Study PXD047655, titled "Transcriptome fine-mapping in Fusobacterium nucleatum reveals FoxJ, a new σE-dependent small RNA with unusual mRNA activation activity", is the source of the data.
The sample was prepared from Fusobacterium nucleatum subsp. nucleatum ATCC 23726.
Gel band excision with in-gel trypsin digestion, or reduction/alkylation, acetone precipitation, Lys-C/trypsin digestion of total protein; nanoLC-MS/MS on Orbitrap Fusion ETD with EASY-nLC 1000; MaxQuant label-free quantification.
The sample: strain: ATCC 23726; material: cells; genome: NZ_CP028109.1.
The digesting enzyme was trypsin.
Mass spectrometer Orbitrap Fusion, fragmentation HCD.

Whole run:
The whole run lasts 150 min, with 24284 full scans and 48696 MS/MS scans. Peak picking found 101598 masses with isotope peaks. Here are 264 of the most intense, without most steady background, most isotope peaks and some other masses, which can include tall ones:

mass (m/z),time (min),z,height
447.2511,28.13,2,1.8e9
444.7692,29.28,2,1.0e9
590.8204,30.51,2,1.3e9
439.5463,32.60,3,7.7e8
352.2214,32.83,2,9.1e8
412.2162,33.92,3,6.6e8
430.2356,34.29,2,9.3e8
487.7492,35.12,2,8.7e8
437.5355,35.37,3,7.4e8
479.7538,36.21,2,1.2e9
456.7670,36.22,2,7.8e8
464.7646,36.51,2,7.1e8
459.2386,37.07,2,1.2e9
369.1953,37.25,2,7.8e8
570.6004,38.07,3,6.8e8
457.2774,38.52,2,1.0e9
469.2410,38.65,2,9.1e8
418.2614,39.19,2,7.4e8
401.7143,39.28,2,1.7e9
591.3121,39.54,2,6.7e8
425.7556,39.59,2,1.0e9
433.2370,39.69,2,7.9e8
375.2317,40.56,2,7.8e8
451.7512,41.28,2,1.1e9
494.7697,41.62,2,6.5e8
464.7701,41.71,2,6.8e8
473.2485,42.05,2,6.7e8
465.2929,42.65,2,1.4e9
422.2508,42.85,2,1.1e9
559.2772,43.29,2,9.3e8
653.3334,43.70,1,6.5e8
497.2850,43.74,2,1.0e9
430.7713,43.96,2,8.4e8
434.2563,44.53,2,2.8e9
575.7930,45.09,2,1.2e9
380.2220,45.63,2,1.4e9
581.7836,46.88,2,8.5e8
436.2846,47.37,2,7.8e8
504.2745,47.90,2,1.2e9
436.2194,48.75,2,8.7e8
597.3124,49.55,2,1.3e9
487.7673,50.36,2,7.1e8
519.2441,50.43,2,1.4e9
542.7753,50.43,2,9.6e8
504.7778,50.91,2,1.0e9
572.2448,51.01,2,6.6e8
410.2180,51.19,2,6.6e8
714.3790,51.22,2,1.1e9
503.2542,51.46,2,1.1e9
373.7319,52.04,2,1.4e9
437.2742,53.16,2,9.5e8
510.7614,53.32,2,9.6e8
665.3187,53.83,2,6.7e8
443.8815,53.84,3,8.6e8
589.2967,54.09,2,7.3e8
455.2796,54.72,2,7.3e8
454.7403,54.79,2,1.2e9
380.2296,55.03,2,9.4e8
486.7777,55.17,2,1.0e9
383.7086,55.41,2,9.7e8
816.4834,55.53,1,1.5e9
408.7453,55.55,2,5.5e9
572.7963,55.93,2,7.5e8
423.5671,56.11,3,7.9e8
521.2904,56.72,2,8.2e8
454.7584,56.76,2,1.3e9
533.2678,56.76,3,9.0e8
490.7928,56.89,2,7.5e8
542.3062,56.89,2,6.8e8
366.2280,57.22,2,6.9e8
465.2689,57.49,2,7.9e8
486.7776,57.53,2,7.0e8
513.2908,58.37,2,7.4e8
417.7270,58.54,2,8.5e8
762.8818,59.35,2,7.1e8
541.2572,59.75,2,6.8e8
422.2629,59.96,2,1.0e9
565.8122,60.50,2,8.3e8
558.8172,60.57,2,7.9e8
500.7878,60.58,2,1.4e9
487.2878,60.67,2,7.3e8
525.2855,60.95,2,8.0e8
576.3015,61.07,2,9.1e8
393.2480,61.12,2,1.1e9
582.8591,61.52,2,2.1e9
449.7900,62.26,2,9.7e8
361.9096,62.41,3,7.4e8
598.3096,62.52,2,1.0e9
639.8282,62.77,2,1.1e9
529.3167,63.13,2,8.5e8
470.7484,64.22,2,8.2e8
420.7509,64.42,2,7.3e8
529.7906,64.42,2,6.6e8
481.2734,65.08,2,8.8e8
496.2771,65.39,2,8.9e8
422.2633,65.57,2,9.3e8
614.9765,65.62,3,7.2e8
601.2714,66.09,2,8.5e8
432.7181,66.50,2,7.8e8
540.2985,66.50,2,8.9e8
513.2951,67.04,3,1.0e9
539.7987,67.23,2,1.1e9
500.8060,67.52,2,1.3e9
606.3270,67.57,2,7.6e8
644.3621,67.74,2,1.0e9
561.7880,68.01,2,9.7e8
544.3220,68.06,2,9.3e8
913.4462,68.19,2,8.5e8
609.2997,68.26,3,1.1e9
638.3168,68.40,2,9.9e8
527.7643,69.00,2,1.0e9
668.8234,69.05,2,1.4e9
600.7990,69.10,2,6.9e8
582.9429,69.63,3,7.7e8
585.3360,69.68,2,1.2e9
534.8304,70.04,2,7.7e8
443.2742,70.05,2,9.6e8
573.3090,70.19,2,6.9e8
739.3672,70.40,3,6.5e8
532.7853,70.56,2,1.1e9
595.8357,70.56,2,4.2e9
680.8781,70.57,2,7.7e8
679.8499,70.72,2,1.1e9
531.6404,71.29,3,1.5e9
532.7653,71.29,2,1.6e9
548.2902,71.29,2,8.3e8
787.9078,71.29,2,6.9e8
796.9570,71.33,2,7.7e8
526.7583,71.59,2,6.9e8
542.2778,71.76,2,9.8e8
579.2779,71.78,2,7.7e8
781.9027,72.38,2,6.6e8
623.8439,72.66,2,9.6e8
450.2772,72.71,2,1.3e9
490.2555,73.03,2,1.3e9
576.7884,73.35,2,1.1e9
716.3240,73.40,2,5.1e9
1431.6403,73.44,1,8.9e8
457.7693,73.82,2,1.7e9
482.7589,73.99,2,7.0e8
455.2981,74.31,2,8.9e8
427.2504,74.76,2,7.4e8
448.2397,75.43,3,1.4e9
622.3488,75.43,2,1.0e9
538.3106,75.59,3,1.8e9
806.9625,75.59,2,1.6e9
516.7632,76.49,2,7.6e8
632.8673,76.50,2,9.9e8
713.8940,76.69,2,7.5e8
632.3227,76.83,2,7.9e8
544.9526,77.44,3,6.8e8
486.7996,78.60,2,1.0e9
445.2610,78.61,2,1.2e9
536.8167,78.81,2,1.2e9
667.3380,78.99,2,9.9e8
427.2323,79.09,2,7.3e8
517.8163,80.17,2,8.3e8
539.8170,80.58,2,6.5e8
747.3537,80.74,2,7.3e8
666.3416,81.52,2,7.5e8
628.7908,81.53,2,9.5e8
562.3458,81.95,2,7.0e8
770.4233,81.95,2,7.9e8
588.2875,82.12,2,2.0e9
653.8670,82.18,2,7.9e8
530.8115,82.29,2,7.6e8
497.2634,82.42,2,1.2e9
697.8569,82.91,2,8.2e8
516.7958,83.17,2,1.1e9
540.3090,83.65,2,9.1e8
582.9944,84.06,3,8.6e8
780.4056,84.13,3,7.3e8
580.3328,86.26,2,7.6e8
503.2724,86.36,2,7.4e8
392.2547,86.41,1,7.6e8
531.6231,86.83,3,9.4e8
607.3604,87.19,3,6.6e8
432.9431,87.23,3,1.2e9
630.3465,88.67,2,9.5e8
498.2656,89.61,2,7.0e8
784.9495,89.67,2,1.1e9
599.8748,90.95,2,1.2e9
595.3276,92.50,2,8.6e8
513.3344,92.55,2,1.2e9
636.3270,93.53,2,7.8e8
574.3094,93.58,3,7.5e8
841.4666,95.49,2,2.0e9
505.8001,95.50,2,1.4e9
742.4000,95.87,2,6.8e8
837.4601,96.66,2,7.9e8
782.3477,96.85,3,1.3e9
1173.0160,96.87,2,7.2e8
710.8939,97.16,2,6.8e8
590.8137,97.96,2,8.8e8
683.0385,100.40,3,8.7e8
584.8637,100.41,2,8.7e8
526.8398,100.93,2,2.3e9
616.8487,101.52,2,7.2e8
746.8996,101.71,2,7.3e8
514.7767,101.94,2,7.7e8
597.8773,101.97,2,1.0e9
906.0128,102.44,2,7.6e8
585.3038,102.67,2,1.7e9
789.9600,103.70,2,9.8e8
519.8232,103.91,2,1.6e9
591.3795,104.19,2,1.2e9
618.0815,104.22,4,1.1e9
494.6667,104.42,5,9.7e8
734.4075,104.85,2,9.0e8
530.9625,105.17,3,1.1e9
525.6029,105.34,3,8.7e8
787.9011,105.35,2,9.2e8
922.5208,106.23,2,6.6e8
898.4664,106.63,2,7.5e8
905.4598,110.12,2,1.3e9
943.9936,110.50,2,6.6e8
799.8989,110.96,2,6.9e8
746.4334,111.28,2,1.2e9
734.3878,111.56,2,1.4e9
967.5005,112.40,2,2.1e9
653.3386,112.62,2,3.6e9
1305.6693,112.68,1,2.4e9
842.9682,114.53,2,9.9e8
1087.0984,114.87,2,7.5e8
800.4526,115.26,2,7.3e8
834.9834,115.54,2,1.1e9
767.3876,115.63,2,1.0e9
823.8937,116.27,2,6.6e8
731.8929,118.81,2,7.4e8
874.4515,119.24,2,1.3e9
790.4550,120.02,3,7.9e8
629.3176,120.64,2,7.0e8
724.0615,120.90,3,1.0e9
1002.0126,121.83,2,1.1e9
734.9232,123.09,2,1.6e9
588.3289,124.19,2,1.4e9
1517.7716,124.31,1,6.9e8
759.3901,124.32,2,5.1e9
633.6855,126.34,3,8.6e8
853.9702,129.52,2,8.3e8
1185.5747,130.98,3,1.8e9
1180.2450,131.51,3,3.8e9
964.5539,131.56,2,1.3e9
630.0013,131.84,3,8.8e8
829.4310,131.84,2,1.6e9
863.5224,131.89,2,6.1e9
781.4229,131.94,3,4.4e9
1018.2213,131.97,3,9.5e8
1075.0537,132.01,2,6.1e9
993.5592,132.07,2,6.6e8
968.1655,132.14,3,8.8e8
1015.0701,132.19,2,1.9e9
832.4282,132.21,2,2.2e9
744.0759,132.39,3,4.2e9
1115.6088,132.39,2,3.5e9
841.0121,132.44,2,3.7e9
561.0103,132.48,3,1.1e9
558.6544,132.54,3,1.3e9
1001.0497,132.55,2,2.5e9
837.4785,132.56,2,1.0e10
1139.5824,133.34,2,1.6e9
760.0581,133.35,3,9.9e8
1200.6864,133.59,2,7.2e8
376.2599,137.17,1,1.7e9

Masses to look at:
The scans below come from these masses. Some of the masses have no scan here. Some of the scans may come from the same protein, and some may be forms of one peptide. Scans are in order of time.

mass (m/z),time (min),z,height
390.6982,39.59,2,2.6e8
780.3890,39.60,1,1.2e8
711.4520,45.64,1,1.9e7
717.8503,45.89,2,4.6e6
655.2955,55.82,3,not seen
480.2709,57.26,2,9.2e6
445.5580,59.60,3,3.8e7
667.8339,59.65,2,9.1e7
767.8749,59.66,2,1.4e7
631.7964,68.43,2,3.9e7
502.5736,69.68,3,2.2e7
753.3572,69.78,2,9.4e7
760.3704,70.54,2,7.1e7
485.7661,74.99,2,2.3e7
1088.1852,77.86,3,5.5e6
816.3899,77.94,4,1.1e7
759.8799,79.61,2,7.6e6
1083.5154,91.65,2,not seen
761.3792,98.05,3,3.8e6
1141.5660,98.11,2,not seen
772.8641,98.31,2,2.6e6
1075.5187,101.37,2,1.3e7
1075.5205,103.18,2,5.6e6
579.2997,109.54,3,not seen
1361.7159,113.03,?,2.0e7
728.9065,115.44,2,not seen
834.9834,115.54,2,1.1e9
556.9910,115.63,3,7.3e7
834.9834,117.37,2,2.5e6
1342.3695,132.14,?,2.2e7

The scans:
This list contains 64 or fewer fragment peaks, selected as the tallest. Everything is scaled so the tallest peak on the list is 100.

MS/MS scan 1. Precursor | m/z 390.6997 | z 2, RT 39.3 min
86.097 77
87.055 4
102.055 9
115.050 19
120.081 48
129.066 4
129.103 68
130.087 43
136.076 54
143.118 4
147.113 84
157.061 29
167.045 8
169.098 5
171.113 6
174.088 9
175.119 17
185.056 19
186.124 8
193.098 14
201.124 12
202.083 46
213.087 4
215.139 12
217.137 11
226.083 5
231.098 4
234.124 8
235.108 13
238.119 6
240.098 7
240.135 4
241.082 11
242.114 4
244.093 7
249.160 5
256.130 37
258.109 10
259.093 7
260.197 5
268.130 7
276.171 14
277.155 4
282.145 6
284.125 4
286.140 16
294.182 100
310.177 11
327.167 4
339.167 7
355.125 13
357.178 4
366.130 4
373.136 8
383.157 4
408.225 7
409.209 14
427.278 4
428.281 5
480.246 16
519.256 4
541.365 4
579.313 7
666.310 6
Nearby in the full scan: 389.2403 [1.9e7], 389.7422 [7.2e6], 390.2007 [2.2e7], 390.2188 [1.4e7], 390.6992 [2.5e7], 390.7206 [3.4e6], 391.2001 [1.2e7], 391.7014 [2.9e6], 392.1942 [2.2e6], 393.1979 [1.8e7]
Best hit: SNVADFK, probability 99%
Peak identities:
N immonium: 87.055
F immonium: 120.081
y1-H2O: 129.103
y1-NH3: 130.087
y1: 147.113
a2: 174.088
b2-NH3: 185.056
b2: 202.083
y2-H2O: 276.171
y2-NH3: 277.155
b3-NH3: 284.125
int. VAD: 286.140
y2: 294.182
y3: 409.209
y4: 480.246
y5: 579.313

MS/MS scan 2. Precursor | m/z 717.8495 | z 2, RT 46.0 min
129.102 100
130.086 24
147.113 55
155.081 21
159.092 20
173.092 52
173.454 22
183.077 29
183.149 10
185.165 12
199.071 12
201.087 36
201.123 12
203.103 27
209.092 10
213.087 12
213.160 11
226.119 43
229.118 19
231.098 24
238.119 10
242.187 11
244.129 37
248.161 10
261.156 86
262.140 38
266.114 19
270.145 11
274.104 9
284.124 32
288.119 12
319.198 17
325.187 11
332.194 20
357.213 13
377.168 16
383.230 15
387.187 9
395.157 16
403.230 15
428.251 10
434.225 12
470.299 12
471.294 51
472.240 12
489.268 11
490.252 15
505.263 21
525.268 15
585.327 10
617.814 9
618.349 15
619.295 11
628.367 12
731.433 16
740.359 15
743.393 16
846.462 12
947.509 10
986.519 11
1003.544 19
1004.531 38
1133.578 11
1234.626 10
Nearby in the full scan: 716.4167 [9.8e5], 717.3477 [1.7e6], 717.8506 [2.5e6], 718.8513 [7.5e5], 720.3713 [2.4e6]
Best hit: EATEGTDLKLDN(+0.98)K, probability 98%
Peak identities:
y1-H2O: 129.102
y1-NH3: 130.086
y1: 147.113
a2: 173.092
b2-H2O: 183.077
b2: 201.087
y2-H2O: 244.129
y2: 262.140
int. GTD: 274.104
b3-H2O: 284.124
int. TEG: 288.119
y6-H2O++: 357.213
y3: 377.168
int. GTDL: 387.187
int. DLKL: 470.299
y4-H2O: 472.240
y4: 490.252
y11++: 617.814
y5: 618.349
y6: 731.433
y7: 846.462
y8: 947.509
y9-H2O: 986.519
y9: 1004.531
y10: 1133.578
y11: 1234.626

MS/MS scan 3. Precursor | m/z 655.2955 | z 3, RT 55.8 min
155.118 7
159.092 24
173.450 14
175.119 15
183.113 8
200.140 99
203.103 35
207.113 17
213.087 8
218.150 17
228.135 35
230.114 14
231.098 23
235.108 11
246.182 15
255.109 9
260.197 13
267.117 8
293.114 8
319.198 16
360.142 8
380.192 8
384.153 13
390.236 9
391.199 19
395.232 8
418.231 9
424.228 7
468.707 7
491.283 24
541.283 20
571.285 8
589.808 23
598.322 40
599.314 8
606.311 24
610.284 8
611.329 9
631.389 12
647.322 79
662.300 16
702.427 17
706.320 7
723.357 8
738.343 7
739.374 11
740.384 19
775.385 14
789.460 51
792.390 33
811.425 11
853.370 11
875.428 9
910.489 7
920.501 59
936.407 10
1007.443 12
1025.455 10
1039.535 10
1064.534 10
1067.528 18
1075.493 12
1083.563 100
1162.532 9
Best hit: TEELHQDTAM(+15.99)WDTATAK, probability 99%
Peak identities:
W immonium: 159.092
y2-H2O: 200.140
a2: 203.103
b2-H2O: 213.087
y2: 218.150
b2: 231.098
y3: 319.198
b3: 360.142
int. ELH: 380.192
y4: 390.236
b8-H2O++: 468.707
y5: 491.283
y6: 606.311
b5: 610.284
b6: 738.343
y7: 792.390
b7: 853.370
y8-CH4SO: 875.428
b8-H2O: 936.407
b9-H2O: 1007.443
b9: 1025.455
y11-CH4SO: 1162.532
Probable second peptide in the scan: NIYMSASQIKR/2 at m/z 655.85, with y1 175.119, b2 228.135, b3 391.199, y5 631.389, y6 702.427, y7 789.460, y8 920.501, y9 1083.563

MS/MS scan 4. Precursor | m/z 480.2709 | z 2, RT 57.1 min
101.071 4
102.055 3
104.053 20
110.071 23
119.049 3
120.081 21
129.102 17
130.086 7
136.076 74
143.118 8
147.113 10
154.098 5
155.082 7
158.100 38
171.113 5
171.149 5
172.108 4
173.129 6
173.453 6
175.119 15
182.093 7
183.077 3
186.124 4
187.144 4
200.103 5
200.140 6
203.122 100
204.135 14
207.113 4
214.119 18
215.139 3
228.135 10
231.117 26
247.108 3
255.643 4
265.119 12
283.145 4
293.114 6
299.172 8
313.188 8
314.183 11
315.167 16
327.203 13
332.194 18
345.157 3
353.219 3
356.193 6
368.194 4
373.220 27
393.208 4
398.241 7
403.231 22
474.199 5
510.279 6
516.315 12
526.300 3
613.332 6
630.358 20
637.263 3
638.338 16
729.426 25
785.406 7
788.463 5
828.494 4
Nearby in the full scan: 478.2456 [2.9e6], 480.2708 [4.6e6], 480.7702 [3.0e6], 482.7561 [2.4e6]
Best hit: MVVNLAQGK, probability 99%
Peak identities:
Q immonium: 101.071
M immonium: 104.053
y1-H2O: 129.102
y1-NH3: 130.086
y1: 147.113
y2-H2O: 186.124
a2: 203.122
y2: 204.135
b2: 231.117
int. NLA: 299.172
int. VVN: 313.188
y3-H2O: 314.183
y3-NH3: 315.167
int. VNL: 327.203
y3: 332.194
int. VNLA: 398.241
y4: 403.231
y5: 516.315
y6-NH3: 613.332
y6: 630.358
y7: 729.426
y8: 828.494

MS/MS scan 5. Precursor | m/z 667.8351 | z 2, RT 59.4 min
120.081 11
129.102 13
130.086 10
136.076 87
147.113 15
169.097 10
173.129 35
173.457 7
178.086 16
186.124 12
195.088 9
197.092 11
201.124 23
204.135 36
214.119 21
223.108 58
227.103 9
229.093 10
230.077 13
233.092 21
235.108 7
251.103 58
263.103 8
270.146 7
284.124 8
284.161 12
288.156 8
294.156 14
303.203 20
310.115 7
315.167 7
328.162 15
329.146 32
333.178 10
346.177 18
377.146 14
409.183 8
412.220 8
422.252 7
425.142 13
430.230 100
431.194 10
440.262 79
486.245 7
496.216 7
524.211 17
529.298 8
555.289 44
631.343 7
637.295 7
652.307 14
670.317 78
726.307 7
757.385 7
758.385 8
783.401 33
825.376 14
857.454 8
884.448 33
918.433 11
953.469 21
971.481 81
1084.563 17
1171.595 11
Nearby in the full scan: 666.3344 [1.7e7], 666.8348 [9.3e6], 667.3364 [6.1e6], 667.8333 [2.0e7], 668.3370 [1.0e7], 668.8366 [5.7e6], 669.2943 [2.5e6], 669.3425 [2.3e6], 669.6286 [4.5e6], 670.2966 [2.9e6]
Best hit: YSISTLN(+0.98)DHGVK, probability 98%
Peak identities:
y1-H2O: 129.102
y1-NH3: 130.086
Y immonium: 136.076
y1: 147.113
int. SI-CO: 173.129
int. HG: 195.088
int. SI: 201.124
a2: 223.108
b2-H2O: 233.092
b2: 251.103
int. SIS-H2O: 270.146
int. SIS: 288.156
int. HGV: 294.156
y3: 303.203
int. DHG: 310.115
b3-H2O: 346.177
int. DHGV: 409.183
y4-H2O: 422.252
int. N(+0.98)DHG: 425.142
y4: 440.262
y9++: 486.245
y5: 555.289
y6-H2O: 652.307
y6: 670.317
y7: 783.401
y8: 884.448
y9-H2O: 953.469
y9: 971.481
y10: 1084.563
y11: 1171.595

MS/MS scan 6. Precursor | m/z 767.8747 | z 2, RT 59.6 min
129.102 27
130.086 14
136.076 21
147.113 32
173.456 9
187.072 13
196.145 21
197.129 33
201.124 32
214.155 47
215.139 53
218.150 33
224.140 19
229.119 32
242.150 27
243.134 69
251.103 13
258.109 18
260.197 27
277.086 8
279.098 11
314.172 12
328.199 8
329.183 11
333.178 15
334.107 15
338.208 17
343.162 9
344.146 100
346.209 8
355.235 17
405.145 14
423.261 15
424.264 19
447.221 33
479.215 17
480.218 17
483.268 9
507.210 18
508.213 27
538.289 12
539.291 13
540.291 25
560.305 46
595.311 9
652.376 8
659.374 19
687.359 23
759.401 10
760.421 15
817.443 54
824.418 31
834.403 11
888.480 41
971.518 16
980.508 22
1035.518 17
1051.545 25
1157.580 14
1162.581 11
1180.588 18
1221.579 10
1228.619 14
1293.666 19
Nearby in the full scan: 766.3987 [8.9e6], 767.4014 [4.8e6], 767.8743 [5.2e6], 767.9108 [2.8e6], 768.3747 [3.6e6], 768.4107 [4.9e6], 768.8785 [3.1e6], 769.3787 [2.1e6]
Best hit: IEAGEM(+15.99)AGTVLNDAK, probability 99%
Peak identities:
y1-H2O: 129.102
y1-NH3: 130.086
y1: 147.113
y2-NH3: 201.124
a2: 215.139
y2: 218.150
b2: 243.134
int. EAG: 258.109
b3: 314.172
int. AGTV: 329.183
y3: 333.178
int. GEM(+15.99): 334.107
int. LND: 343.162
int. AGEM(+15.99): 405.145
y4: 447.221
y5: 560.305
y6: 659.374
y7: 760.421
y8: 817.443
y9: 888.480
y10-CH4SO: 971.518
y10: 1035.518
y12-CH4SO: 1157.580
y12: 1221.579
y13-CH4SO: 1228.619

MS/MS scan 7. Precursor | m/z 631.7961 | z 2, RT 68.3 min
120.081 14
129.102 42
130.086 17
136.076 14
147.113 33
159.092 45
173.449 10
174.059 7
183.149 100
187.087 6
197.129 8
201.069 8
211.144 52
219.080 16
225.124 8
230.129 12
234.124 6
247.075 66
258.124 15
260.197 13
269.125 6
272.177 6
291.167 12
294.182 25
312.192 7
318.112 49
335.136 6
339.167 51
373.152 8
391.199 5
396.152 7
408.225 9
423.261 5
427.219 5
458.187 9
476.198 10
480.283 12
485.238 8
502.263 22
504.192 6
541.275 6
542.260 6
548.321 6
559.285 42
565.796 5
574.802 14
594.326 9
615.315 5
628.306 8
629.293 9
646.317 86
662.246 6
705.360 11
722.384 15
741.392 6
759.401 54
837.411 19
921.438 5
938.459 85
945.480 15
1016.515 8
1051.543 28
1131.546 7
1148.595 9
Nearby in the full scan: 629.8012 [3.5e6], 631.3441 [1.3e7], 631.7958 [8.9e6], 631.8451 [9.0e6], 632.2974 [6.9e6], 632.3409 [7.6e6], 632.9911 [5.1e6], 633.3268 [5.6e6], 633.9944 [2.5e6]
Best hit: MDAWLSGPNGSK, probability 99%
Peak identities:
y1-H2O: 129.102
y1-NH3: 130.086
y1: 147.113
W immonium: 159.092
a2: 219.080
int. AW-CO: 230.129
b2: 247.075
int. AW: 258.124
int. GPN: 269.125
y3: 291.167
b3: 318.112
int. DAW: 373.152
a4: 476.198
y5-NH3: 485.238
y5: 502.263
b4: 504.192
y6-H2O: 541.275
y6-NH3: 542.260
y6: 559.285
y7-H2O: 628.306
y7-NH3: 629.293
y7: 646.317
y8-H2O: 741.392
y8: 759.401
y9: 945.480
y10: 1016.515
y11: 1131.546
Probable second peptide in the scan: LPITDQNGYLK/2 at m/z 631.34, with b2 211.144, y2 260.197, y3 423.261, y4 480.283, y5 594.326, y6 722.384, y7 837.411, y8 938.459, y9 1051.543, y10 1148.595

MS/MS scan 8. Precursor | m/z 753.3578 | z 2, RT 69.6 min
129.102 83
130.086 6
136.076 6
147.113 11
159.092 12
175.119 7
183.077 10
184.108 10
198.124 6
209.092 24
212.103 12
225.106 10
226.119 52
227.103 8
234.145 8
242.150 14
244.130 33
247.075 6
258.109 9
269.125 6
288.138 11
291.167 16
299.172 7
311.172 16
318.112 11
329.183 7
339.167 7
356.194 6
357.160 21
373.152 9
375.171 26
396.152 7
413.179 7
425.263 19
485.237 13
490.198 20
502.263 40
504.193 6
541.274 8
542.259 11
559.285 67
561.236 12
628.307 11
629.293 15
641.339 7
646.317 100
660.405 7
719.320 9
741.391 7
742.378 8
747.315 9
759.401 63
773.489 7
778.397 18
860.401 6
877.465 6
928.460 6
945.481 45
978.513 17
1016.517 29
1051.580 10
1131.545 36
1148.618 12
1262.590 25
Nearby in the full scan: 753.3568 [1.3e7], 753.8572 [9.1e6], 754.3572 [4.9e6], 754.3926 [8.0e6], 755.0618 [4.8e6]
Relative to scan 7, the neutral mass is about 243.12 Da heavier. The peaks in common include scan 7's y3, y5, y6, y7, y8, y9, y10 and y11. Moved by the same mass: that scan's b2 to 490.198 (b4 here), b3 to 561.236 (b5 here), b4 to 747.315 (b6 here).
Best hit: DKMDAWLSGPNGSK, probability 99%
Peak identities:
y1-H2O: 129.102
y1-NH3: 130.086
y1: 147.113
W immonium: 159.092
int. PN-CO: 184.108
int. PN: 212.103
b2-H2O: 226.119
b2-NH3: 227.103
y2: 234.145
b2: 244.130
int. MD: 247.075
int. GPN: 269.125
y3: 291.167
int. MDA: 318.112
b3-H2O: 357.160
int. DAW: 373.152
b3: 375.171
y5-NH3: 485.237
b4: 490.198
y5: 502.263
int. MDAW: 504.193
y6-H2O: 541.274
y6-NH3: 542.259
y6: 559.285
b5: 561.236
y7-H2O: 628.307
y7-NH3: 629.293
y7: 646.317
a6: 719.320
y8-H2O: 741.391
y8-NH3: 742.378
b6: 747.315
y8: 759.401
b7: 860.401
y9-NH3: 928.460
y9: 945.481
y10: 1016.517
y11: 1131.545
y12: 1262.590

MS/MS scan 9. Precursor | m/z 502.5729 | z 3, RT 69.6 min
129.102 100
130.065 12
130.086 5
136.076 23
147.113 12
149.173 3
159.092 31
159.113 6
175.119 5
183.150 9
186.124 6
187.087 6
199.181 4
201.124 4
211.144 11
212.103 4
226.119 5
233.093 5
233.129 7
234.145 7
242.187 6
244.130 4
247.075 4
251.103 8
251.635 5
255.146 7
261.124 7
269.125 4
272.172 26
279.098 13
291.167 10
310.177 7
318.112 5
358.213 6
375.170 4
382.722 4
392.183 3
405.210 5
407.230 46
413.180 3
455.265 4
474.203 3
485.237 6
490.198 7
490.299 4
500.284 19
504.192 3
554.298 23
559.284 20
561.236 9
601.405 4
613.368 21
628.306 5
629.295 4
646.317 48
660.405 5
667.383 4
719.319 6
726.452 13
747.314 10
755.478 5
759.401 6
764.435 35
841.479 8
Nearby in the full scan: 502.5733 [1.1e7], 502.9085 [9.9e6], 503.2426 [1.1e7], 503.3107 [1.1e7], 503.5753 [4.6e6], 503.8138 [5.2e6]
The same neutral mass as scan 8, in a different charge state and at about the same time. Recurring here: scan 8's b5, b6, y1, y2, y3, y6, y7 and y8.
Best hit: DKMDAWLSGPNGSK, probability 99%
Peak identities:
y1-H2O: 129.102
y1-NH3: 130.086
y1: 147.113
W immonium: 159.092
b2-H2O: 226.119
y2: 234.145
b2: 244.130
y5++: 251.635
int. GPN: 269.125
y3: 291.167
int. MDA: 318.112
b3: 375.170
y4: 405.210
y5-NH3: 485.237
b4: 490.198
int. MDAW: 504.192
y6: 559.284
b5: 561.236
y7-H2O: 628.306
y7-NH3: 629.295
y7: 646.317
a6: 719.319
b6: 747.314
y8: 759.401
Probable second peptide in the scan: YDIIVEPR/2 at m/z 502.78, with y1 175.119, y2 272.172, b2 279.098, b3 392.183, y4 500.284, y5 613.368, y6 726.452, y7 841.479

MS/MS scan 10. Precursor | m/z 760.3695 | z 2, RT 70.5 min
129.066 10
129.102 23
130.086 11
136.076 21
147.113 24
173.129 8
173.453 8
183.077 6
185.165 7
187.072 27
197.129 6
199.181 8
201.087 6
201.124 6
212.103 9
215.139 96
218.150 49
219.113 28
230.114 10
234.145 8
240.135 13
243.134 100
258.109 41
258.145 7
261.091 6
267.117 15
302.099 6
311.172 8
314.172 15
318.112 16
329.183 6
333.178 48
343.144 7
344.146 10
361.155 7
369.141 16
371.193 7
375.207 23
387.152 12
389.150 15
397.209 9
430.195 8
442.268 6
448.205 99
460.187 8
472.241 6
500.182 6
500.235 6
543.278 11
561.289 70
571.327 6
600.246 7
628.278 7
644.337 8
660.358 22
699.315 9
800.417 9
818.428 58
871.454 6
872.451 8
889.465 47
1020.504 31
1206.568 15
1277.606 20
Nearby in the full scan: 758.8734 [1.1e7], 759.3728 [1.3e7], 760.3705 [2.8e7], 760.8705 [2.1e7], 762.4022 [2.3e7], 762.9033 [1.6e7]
Against scan 6, the neutral mass is about 15.01 Da lighter. Shared peaks include that scan's b2, b3, y1, y2 and y3. Shifted by that mass: scan 6's y10 to 1020.504, y12 to 1206.568.
Best hit: IEAGEMAGTVLN(+0.98)DAK, probability 99%
Peak identities:
int. AG: 129.066
y1-H2O: 129.102
y1-NH3: 130.086
y1: 147.113
int. EA-H2O: 183.077
int. GE: 187.072
int. EA: 201.087
y2-NH3: 201.124
int. AGT-H2O: 212.103
a2: 215.139
y2: 218.150
int. AGT: 230.114
int. GTV-H2O: 240.135
b2: 243.134
int. EAG: 258.109
int. GTV: 258.145
int. EM: 261.091
int. N(+0.98)DA: 302.099
b3: 314.172
int. GEM: 318.112
int. AGTV: 329.183
y3: 333.178
int. LN(+0.98)D: 344.146
int. MAGT: 361.155
b4: 371.193
int. EAGE: 387.152
int. AGEM: 389.150
y4-H2O: 430.195
y4: 448.205
a5: 472.241
b5: 500.235
y5-H2O: 543.278
y5: 561.289
y6: 660.358
y8-H2O: 800.417
y8: 818.428
y9-H2O: 871.454
y9: 889.465
y10: 1020.504
y12: 1206.568
y13: 1277.606

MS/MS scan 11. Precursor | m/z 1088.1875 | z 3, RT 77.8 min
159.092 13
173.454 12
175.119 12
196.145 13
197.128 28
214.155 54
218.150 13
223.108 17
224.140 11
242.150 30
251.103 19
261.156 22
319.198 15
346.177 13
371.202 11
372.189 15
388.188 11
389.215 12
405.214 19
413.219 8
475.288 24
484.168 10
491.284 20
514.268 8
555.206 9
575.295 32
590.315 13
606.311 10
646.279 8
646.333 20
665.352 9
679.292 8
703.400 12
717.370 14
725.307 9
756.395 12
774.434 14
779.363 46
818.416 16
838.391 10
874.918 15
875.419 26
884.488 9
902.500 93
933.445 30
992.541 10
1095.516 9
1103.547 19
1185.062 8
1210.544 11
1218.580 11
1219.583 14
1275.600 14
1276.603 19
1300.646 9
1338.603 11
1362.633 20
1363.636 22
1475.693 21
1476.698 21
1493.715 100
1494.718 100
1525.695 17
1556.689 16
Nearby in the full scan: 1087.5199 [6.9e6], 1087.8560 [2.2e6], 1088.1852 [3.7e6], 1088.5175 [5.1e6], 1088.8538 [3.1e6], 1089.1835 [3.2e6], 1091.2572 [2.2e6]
Against scan 3, the neutral mass is about 1298.68 Da heavier. Shared peaks include that scan's y2, y3, y5 and y6.
Best hit: YSISTLNDHGVKTEELHQDTAMWDTATAK, probability 90%
Peak identities:
W immonium: 159.092
y2: 218.150
a2: 223.108
b2: 251.103
y3: 319.198
b3-H2O: 346.177
y7-NH3++: 388.188
y5: 491.284
y6: 606.311
b6: 665.352
y10: 1095.516
y21++: 1185.062
y11: 1210.544
y12: 1338.603

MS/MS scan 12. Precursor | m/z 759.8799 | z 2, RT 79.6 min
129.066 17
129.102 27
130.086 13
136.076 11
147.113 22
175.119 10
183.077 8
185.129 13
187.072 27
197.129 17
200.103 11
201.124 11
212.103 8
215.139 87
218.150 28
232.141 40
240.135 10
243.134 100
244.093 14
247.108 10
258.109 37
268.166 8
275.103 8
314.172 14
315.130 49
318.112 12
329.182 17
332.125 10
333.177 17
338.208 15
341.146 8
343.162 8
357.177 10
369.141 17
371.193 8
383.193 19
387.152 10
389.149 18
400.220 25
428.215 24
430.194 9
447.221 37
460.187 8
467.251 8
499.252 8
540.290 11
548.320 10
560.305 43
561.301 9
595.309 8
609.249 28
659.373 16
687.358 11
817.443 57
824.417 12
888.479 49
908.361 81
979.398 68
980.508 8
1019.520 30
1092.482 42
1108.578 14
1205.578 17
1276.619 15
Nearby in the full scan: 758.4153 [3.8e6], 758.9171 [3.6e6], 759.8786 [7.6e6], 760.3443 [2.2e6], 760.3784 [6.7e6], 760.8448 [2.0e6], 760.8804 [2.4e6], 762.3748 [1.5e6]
Compared with scan 10, the neutral mass is about 0.98 Da lighter. Shared peaks include scan 10's b2, b3, b4, y1, y2 and y3. Shifted by that mass: that scan's y4 to 447.221, y5 to 560.305, y6 to 659.373, y8 to 817.443, y9 to 888.479.
Best hit: IEAGEMAGTVLNDAK, probability 99%
Peak identities:
int. AG: 129.066
y1-H2O: 129.102
y1-NH3: 130.086
y1: 147.113
int. GE: 187.072
y2-NH3: 201.124
a2: 215.139
y2: 218.150
b2: 243.134
int. EAG: 258.109
b3: 314.172
int. GEM: 318.112
int. AGTV: 329.182
int. EMA: 332.125
y3: 333.177
int. LND: 343.162
b4: 371.193
int. EAGE: 387.152
int. AGEM: 389.149
y8-H2O++: 400.220
y4-NH3: 430.194
y4: 447.221
y5: 560.305
y6: 659.373
y8: 817.443
y9: 888.479
y10: 1019.520
y12: 1205.578
y13: 1276.619

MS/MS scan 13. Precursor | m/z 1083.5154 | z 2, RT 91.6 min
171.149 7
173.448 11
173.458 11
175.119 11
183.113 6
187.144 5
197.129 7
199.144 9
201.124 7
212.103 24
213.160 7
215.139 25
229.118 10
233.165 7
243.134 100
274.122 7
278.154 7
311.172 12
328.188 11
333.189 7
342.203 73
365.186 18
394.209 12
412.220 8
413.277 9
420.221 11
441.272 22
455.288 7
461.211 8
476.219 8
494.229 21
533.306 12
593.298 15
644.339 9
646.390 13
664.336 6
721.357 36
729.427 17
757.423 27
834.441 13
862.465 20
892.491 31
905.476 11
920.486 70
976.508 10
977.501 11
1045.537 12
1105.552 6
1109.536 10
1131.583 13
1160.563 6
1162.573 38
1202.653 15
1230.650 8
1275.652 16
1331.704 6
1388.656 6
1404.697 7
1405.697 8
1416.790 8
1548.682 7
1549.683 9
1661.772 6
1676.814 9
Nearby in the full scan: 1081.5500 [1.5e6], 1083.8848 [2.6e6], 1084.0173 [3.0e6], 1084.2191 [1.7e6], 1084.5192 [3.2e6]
Best hit: IEVVIC(+57.02)NNDGM(+15.99)ALGAVESMK, probability 99%
Peak identities:
a2: 215.139
b2: 243.134
y2: 278.154
int. EVV: 328.188
b3: 342.203
y3: 365.186
a4: 413.277
b4: 441.272
y4-H2O: 476.219
y4: 494.229
y5: 593.298
y6: 664.336
y7: 721.357
y8: 834.441
y9: 905.476
y11-CH4SO: 1045.537
y11: 1109.536
y12-CH4SO: 1160.563
y14-CH4SO: 1388.656
y15-CH4SO: 1548.682
y15-CH4SO iso1: 1549.683
y16-CH4SO: 1661.772
Probable second peptide in the scan: IGRDTTIYPNVTLQGNTEIGENSEILSGTR/3 at m/z 1083.55, with y1 175.119, y3 333.189, y4 420.221, y5 533.306, b6 644.339, y6 646.390, b7 757.423, y8 862.465, b8 920.486, y9 976.508, y10 1105.552, b10 1131.583, y11 1162.573, b11 1230.650, y12 1275.652, b12 1331.704, y13 1404.697, y16 1676.814

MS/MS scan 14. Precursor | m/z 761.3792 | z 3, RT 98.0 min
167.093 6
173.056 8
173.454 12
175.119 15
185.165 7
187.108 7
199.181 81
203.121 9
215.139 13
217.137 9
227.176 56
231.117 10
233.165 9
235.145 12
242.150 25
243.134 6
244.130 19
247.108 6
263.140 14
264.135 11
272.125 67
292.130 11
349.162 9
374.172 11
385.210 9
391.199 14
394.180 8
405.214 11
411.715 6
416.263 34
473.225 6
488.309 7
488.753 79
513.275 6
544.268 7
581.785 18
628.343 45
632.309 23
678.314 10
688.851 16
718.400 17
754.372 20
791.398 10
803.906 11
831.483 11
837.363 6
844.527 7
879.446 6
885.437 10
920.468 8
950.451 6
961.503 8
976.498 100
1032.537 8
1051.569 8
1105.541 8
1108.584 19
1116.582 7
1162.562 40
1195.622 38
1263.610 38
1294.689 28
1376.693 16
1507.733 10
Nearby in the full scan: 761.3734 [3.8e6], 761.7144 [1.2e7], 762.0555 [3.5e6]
Best hit: DGVIQYVMLTGEPGH(+57.02)PDAVAR, probability 90%
Peak identities:
b2: 173.056
y1: 175.119
int. VM-CO: 203.121
int. LT: 215.139
int. VM: 231.117
int. YV-CO: 235.145
int. IQ: 242.150
a3: 244.130
int. YV: 263.140
int. QY-CO: 264.135
b3: 272.125
int. QY: 292.130
int. PGH(+57.02): 349.162
b4: 385.210
int. QYV: 391.199
int. YVM: 394.180
int. IQY: 405.214
y7++: 411.715
y4: 416.263
y9++: 488.753
y10-H2O++: 544.268
y11++: 581.785
y6: 628.343
y12++: 632.309
y13++: 688.851
y14++: 754.372
y15++: 803.906
y8: 879.446
y16++: 885.437
y9: 976.498
y10: 1105.541
y11: 1162.562
y12: 1263.610
y13: 1376.693
y14: 1507.733

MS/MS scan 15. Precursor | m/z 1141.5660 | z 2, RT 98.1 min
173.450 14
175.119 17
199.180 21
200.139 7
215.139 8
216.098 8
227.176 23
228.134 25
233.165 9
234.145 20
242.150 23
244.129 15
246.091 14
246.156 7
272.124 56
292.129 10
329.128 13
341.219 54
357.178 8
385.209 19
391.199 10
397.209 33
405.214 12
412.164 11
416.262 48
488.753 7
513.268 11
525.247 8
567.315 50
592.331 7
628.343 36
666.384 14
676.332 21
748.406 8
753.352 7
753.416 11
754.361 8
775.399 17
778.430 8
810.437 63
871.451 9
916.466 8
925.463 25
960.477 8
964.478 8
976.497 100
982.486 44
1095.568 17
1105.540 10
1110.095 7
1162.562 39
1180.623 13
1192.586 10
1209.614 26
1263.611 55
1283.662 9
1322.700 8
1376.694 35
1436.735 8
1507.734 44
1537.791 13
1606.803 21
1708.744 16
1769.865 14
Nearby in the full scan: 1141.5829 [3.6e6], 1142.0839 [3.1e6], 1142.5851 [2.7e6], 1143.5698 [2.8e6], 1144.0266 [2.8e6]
The same neutral mass as scan 14, in a different charge state and at about the same time. Shared peaks include that scan's y4, y6, y9, y10, y11, y12, y13 and y14.
Best hit: DGVIQYVMLTGEPGH(+57.02)PDAVAR, probability 70%
Peak identities:
y1: 175.119
int. LT: 215.139
int. IQ: 242.150
a3: 244.129
y2: 246.156
b3: 272.124
int. QY: 292.129
int. VIQ: 341.219
int. DAVA: 357.178
b4: 385.209
int. QYV: 391.199
int. IQY: 405.214
y4: 416.262
b5: 513.268
y6: 628.343
b6: 676.332
b7: 775.399
y9: 976.497
y10: 1105.540
y11: 1162.562
y12: 1263.611
y13: 1376.694
y14: 1507.734
y15: 1606.803
y16: 1769.865

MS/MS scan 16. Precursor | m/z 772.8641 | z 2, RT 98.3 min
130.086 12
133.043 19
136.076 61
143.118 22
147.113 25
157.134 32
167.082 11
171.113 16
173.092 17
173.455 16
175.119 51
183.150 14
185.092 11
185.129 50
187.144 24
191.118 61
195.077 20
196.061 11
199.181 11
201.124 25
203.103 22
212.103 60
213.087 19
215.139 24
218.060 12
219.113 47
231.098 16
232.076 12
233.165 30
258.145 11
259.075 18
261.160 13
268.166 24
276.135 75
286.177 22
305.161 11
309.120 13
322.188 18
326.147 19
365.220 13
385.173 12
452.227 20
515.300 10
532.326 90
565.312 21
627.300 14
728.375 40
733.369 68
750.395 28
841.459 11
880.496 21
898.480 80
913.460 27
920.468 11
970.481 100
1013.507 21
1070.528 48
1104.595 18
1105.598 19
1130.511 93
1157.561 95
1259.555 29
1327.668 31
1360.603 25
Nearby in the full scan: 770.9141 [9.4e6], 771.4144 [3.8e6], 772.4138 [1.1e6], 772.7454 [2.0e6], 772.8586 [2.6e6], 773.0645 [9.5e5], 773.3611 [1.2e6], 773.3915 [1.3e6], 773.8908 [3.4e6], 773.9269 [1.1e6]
Best hit: unknown
Seems to contain ions of: AFGLSGDGLYLYNR/2 at m/z 773.39, with y1 175.119, b2 219.113, b3 276.135, y3 452.227, y4 565.312, y5 728.375, y6 841.459, y7 898.480, y8 1013.507, y9 1070.528, y10 1157.561, y12 1327.668

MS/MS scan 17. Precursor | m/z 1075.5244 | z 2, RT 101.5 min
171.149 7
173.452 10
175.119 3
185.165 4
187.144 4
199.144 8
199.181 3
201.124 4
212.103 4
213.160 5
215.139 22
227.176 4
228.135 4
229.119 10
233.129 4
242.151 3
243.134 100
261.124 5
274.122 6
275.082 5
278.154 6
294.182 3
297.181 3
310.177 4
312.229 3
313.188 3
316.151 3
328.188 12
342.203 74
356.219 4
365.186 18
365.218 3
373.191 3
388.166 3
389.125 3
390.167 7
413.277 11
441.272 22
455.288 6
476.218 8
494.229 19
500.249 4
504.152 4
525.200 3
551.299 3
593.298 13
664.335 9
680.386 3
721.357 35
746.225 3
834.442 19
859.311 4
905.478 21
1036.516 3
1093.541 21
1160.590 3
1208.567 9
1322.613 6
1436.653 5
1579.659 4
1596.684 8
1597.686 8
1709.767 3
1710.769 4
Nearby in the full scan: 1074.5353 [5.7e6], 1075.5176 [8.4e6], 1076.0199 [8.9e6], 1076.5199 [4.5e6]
Compared with scan 13, this peptide measures about 15.98 Da lighter. Shared peaks include scan 13's y2, y3, y4, y5, y6, y7, y8 and y9. Moved by the same mass: scan 13's y11 to 1093.541.
Best hit: IEVVIC(+57.02)NNDGMALGAVESMK, probability 99%
Peak identities:
int. VV-CO: 171.149
int. VI-CO: 185.165
int. VV: 199.144
int. EV-CO: 201.124
int. VI: 213.160
a2: 215.139
int. GAV: 228.135
int. EV: 229.119
int. ALG: 242.151
b2: 243.134
y2-NH3: 261.124
int. IC(+57.02): 274.122
int. C(+57.02)N: 275.082
y2: 278.154
int. EVV-H2O: 310.177
int. VVI: 312.229
int. ALGA: 313.188
int. VES: 316.151
int. EVV: 328.188
b3: 342.203
y3: 365.186
int. VIC(+57.02): 373.191
int. IC(+57.02)N: 388.166
int. C(+57.02)NN: 389.125
a4: 413.277
b4: 441.272
y4-H2O: 476.218
y4: 494.229
int. C(+57.02)NND: 504.152
y5: 593.298
y6: 664.335
y7: 721.357
y8: 834.442
y9: 905.478
y10: 1036.516
y11: 1093.541
y12: 1208.567
y13: 1322.613
y14: 1436.653
y15-NH3: 1579.659
y15: 1596.684
y15 iso1: 1597.686
y16: 1709.767
y16 iso1: 1710.769

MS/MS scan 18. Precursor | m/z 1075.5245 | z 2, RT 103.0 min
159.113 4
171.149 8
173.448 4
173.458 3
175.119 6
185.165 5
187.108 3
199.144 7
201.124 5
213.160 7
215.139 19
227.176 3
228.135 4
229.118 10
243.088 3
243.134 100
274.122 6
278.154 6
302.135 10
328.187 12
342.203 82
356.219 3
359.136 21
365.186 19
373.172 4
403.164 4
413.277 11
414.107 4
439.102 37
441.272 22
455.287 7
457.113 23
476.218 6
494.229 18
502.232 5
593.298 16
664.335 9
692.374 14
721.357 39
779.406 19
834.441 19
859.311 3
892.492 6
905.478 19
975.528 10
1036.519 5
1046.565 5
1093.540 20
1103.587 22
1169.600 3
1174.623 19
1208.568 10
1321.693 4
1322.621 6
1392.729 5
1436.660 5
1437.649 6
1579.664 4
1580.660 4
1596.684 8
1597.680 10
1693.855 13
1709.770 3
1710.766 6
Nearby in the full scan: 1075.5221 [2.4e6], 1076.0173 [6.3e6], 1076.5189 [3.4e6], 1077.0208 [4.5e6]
The same precursor as scan 17, but 2 min later. The peaks in common include that scan's y9, y10, y11, y12, y13, y14, y15 and y16.
Best hit: IEVVIC(+57.02)NNDGMALGAVESMK, probability 99%
Peak identities:
int. VV-CO: 171.149
int. VI-CO: 185.165
int. VV: 199.144
int. EV-CO: 201.124
int. VI: 213.160
a2: 215.139
int. GAV: 228.135
int. EV: 229.118
b2: 243.134
int. IC(+57.02): 274.122
y2: 278.154
int. EVV: 328.187
b3: 342.203
y3: 365.186
a4: 413.277
b4: 441.272
y4-H2O: 476.218
y4: 494.229
y5: 593.298
y6: 664.335
y7: 721.357
y8: 834.441
y9: 905.478
y10: 1036.519
y11: 1093.540
y12: 1208.568
y13: 1322.621
y14: 1436.660
y15-NH3: 1579.664
y15-NH3 iso1: 1580.660
y15: 1596.684
y15 iso1: 1597.680
y16: 1709.770
y16 iso1: 1710.766

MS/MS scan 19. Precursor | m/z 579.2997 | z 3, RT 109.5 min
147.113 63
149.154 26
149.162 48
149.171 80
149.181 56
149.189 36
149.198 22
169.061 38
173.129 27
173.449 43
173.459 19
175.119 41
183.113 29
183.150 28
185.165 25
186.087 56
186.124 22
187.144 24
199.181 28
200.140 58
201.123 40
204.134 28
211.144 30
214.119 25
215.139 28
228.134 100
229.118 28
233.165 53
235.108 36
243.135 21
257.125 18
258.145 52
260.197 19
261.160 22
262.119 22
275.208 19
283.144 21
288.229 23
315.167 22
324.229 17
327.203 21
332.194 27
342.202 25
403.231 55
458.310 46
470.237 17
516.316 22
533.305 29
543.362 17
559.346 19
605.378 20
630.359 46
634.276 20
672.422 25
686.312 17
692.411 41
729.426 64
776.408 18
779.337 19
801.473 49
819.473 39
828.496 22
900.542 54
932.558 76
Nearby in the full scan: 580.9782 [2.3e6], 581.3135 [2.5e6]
Compared with scan 4, the neutral mass is about 776.35 Da heavier. The peaks in common include that scan's y1, y2, y3, y4, y5, y6, y7 and y8.
Best hit: GQASATFNMVVNLAQGK, probability 99%
Peak identities:
y1: 147.113
b2-NH3: 169.061
b2: 186.087
y2-H2O: 186.124
y2: 204.134
b3: 257.125
y3-NH3: 315.167
int. VNL: 327.203
y3: 332.194
y4: 403.231
y5: 516.316
y6: 630.359
y7: 729.426
y8: 828.496

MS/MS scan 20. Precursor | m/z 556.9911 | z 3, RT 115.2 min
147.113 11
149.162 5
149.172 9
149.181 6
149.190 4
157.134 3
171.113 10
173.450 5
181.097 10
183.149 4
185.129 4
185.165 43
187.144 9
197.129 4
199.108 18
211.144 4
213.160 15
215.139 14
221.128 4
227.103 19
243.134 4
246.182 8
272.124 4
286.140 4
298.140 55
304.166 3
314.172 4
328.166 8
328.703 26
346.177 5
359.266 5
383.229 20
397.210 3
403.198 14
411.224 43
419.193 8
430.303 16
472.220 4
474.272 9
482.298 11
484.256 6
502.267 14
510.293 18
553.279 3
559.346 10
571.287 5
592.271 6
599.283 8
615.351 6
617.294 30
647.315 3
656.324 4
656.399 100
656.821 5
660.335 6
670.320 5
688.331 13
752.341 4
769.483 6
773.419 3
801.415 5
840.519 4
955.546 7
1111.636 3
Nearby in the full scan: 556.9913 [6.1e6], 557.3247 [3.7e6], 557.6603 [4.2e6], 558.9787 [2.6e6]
Best hit: VLPTFGVDALPEALVK, probability 99%
Peak identities:
y1: 147.113
a2: 185.165
b2: 213.160
y2: 246.182
int. GVD: 272.124
int. VDA: 286.140
int. PEA: 298.140
int. FGV: 304.166
int. EAL: 314.172
int. PTF-H2O: 328.166
y6++: 328.703
int. PTF: 346.177
y3: 359.266
int. DALP: 397.210
int. PTFG: 403.198
int. ALPE: 411.224
int. FGVD: 419.193
y4: 430.303
int. PTFGV: 502.267
int. PEALV: 510.293
y5: 559.346
b6: 615.351
int. PTFGVD: 617.294
y6: 656.399
y7: 769.483
y8: 840.519
y9: 955.546
y11: 1111.636

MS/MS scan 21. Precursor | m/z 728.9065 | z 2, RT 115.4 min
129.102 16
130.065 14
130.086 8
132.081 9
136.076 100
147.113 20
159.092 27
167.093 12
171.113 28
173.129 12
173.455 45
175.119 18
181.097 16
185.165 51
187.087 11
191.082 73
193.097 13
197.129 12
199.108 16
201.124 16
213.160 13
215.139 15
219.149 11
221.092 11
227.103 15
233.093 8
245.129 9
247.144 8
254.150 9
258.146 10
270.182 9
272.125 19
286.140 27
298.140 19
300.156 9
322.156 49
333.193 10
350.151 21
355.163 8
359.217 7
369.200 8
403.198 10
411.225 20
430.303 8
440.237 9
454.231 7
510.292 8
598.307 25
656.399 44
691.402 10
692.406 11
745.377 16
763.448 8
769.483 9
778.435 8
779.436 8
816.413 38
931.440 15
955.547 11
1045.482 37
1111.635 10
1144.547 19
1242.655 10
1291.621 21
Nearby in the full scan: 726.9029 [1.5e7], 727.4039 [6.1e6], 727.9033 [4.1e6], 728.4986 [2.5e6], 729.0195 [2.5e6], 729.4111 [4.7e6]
Relative to scan 20, this peptide measures about 212.15 Da lighter. The peaks in common include that scan's y1, y4, y6, y7, y9 and y11. Shifted by that mass: that scan's b6 to 403.198 (b4 here).
Best hit: PTFGVDALPEALVK, probability 99%
Peak identities:
y1-H2O: 129.102
y1-NH3: 130.086
y1: 147.113
a2: 171.113
b2-H2O: 181.097
b2: 199.108
b4: 403.198
y4: 430.303
y6: 656.399
y7: 769.483
y9: 955.547
y11: 1111.635

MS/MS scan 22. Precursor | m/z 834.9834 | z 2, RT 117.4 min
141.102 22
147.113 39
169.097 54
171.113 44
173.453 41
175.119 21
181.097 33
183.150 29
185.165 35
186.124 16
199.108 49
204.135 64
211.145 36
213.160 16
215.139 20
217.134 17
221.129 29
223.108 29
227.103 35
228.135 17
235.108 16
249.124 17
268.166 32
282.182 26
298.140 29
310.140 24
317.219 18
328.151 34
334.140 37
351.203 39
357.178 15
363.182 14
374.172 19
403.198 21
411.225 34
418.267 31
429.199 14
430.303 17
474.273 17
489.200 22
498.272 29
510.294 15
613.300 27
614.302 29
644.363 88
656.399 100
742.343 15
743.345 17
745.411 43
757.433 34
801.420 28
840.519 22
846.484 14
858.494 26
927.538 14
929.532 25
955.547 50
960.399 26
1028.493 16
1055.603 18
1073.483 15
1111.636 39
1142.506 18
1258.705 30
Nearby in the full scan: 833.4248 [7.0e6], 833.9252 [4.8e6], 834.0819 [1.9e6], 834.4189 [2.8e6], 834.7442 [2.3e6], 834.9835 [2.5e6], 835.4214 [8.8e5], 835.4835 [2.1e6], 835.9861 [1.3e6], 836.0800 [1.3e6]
The same neutral mass as scan 20, at another charge, but 2 min later. Shared peaks include that scan's b2, y1, y4, y6, y8, y9 and y11.
Best hit: VLPTFGVDALPEALVK, probability 99%
Peak identities:
y1: 147.113
a2: 185.165
b2: 213.160
y4: 430.303
y6: 656.399
y8: 840.519
y9: 955.547
y11: 1111.636
y12: 1258.705

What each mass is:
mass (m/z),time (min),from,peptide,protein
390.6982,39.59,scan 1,SNVADFK,mglB
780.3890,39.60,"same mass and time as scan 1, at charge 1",SNVADFK,mglB
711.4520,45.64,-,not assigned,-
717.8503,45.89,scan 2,EATEGTDLKLDN(+0.98)K,mglB
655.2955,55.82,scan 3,TEELHQDTAM(+15.99)WDTATAK,mglB
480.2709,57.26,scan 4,MVVNLAQGK,mglB
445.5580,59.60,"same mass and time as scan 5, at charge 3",YSISTLN(+0.98)DHGVK,mglB
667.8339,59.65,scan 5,YSISTLN(+0.98)DHGVK,mglB
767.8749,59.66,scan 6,IEAGEM(+15.99)AGTVLNDAK,mglB
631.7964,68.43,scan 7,MDAWLSGPNGSK,mglB
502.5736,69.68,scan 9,DKMDAWLSGPNGSK,mglB
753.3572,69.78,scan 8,DKMDAWLSGPNGSK,mglB
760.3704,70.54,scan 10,IEAGEMAGTVLN(+0.98)DAK,mglB
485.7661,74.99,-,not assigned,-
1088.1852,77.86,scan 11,YSISTLNDHGVKTEELHQDTAMWDTATAK,mglB
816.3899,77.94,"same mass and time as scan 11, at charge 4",YSISTLNDHGVKTEELHQDTAMWDTATAK,mglB
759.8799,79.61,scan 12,IEAGEMAGTVLNDAK,mglB
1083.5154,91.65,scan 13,IEVVIC(+57.02)NNDGM(+15.99)ALGAVESMK,mglB
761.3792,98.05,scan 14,DGVIQYVMLTGEPGH(+57.02)PDAVAR,mglB
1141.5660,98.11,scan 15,DGVIQYVMLTGEPGH(+57.02)PDAVAR (uncertain),"mglB, if the peptide is right"
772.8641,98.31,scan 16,not assigned,-
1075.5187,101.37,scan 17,IEVVIC(+57.02)NNDGMALGAVESMK,mglB
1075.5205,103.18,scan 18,IEVVIC(+57.02)NNDGMALGAVESMK,mglB
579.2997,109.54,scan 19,GQASATFNMVVNLAQGK,mglB
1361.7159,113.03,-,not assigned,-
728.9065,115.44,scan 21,PTFGVDALPEALVK,mglB
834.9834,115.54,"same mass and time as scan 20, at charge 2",VLPTFGVDALPEALVK,mglB
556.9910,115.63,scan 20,VLPTFGVDALPEALVK,mglB
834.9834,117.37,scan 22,VLPTFGVDALPEALVK,mglB
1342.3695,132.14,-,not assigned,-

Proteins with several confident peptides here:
- Scans 1, 2, 3, 4, 5, 6, 7, 8, 9, 10, 11, 12, 13, 14, 17, 18, 19, 20, 21 and 22: 14 peptides of D-galactose/methyl-galactoside binding periplasmic protein MglB (mglB, D5RD12). These scans cover residues 173-193, 196-258, 263-323 and 335-341 of its 341 residues. Scan 15 may belong here too.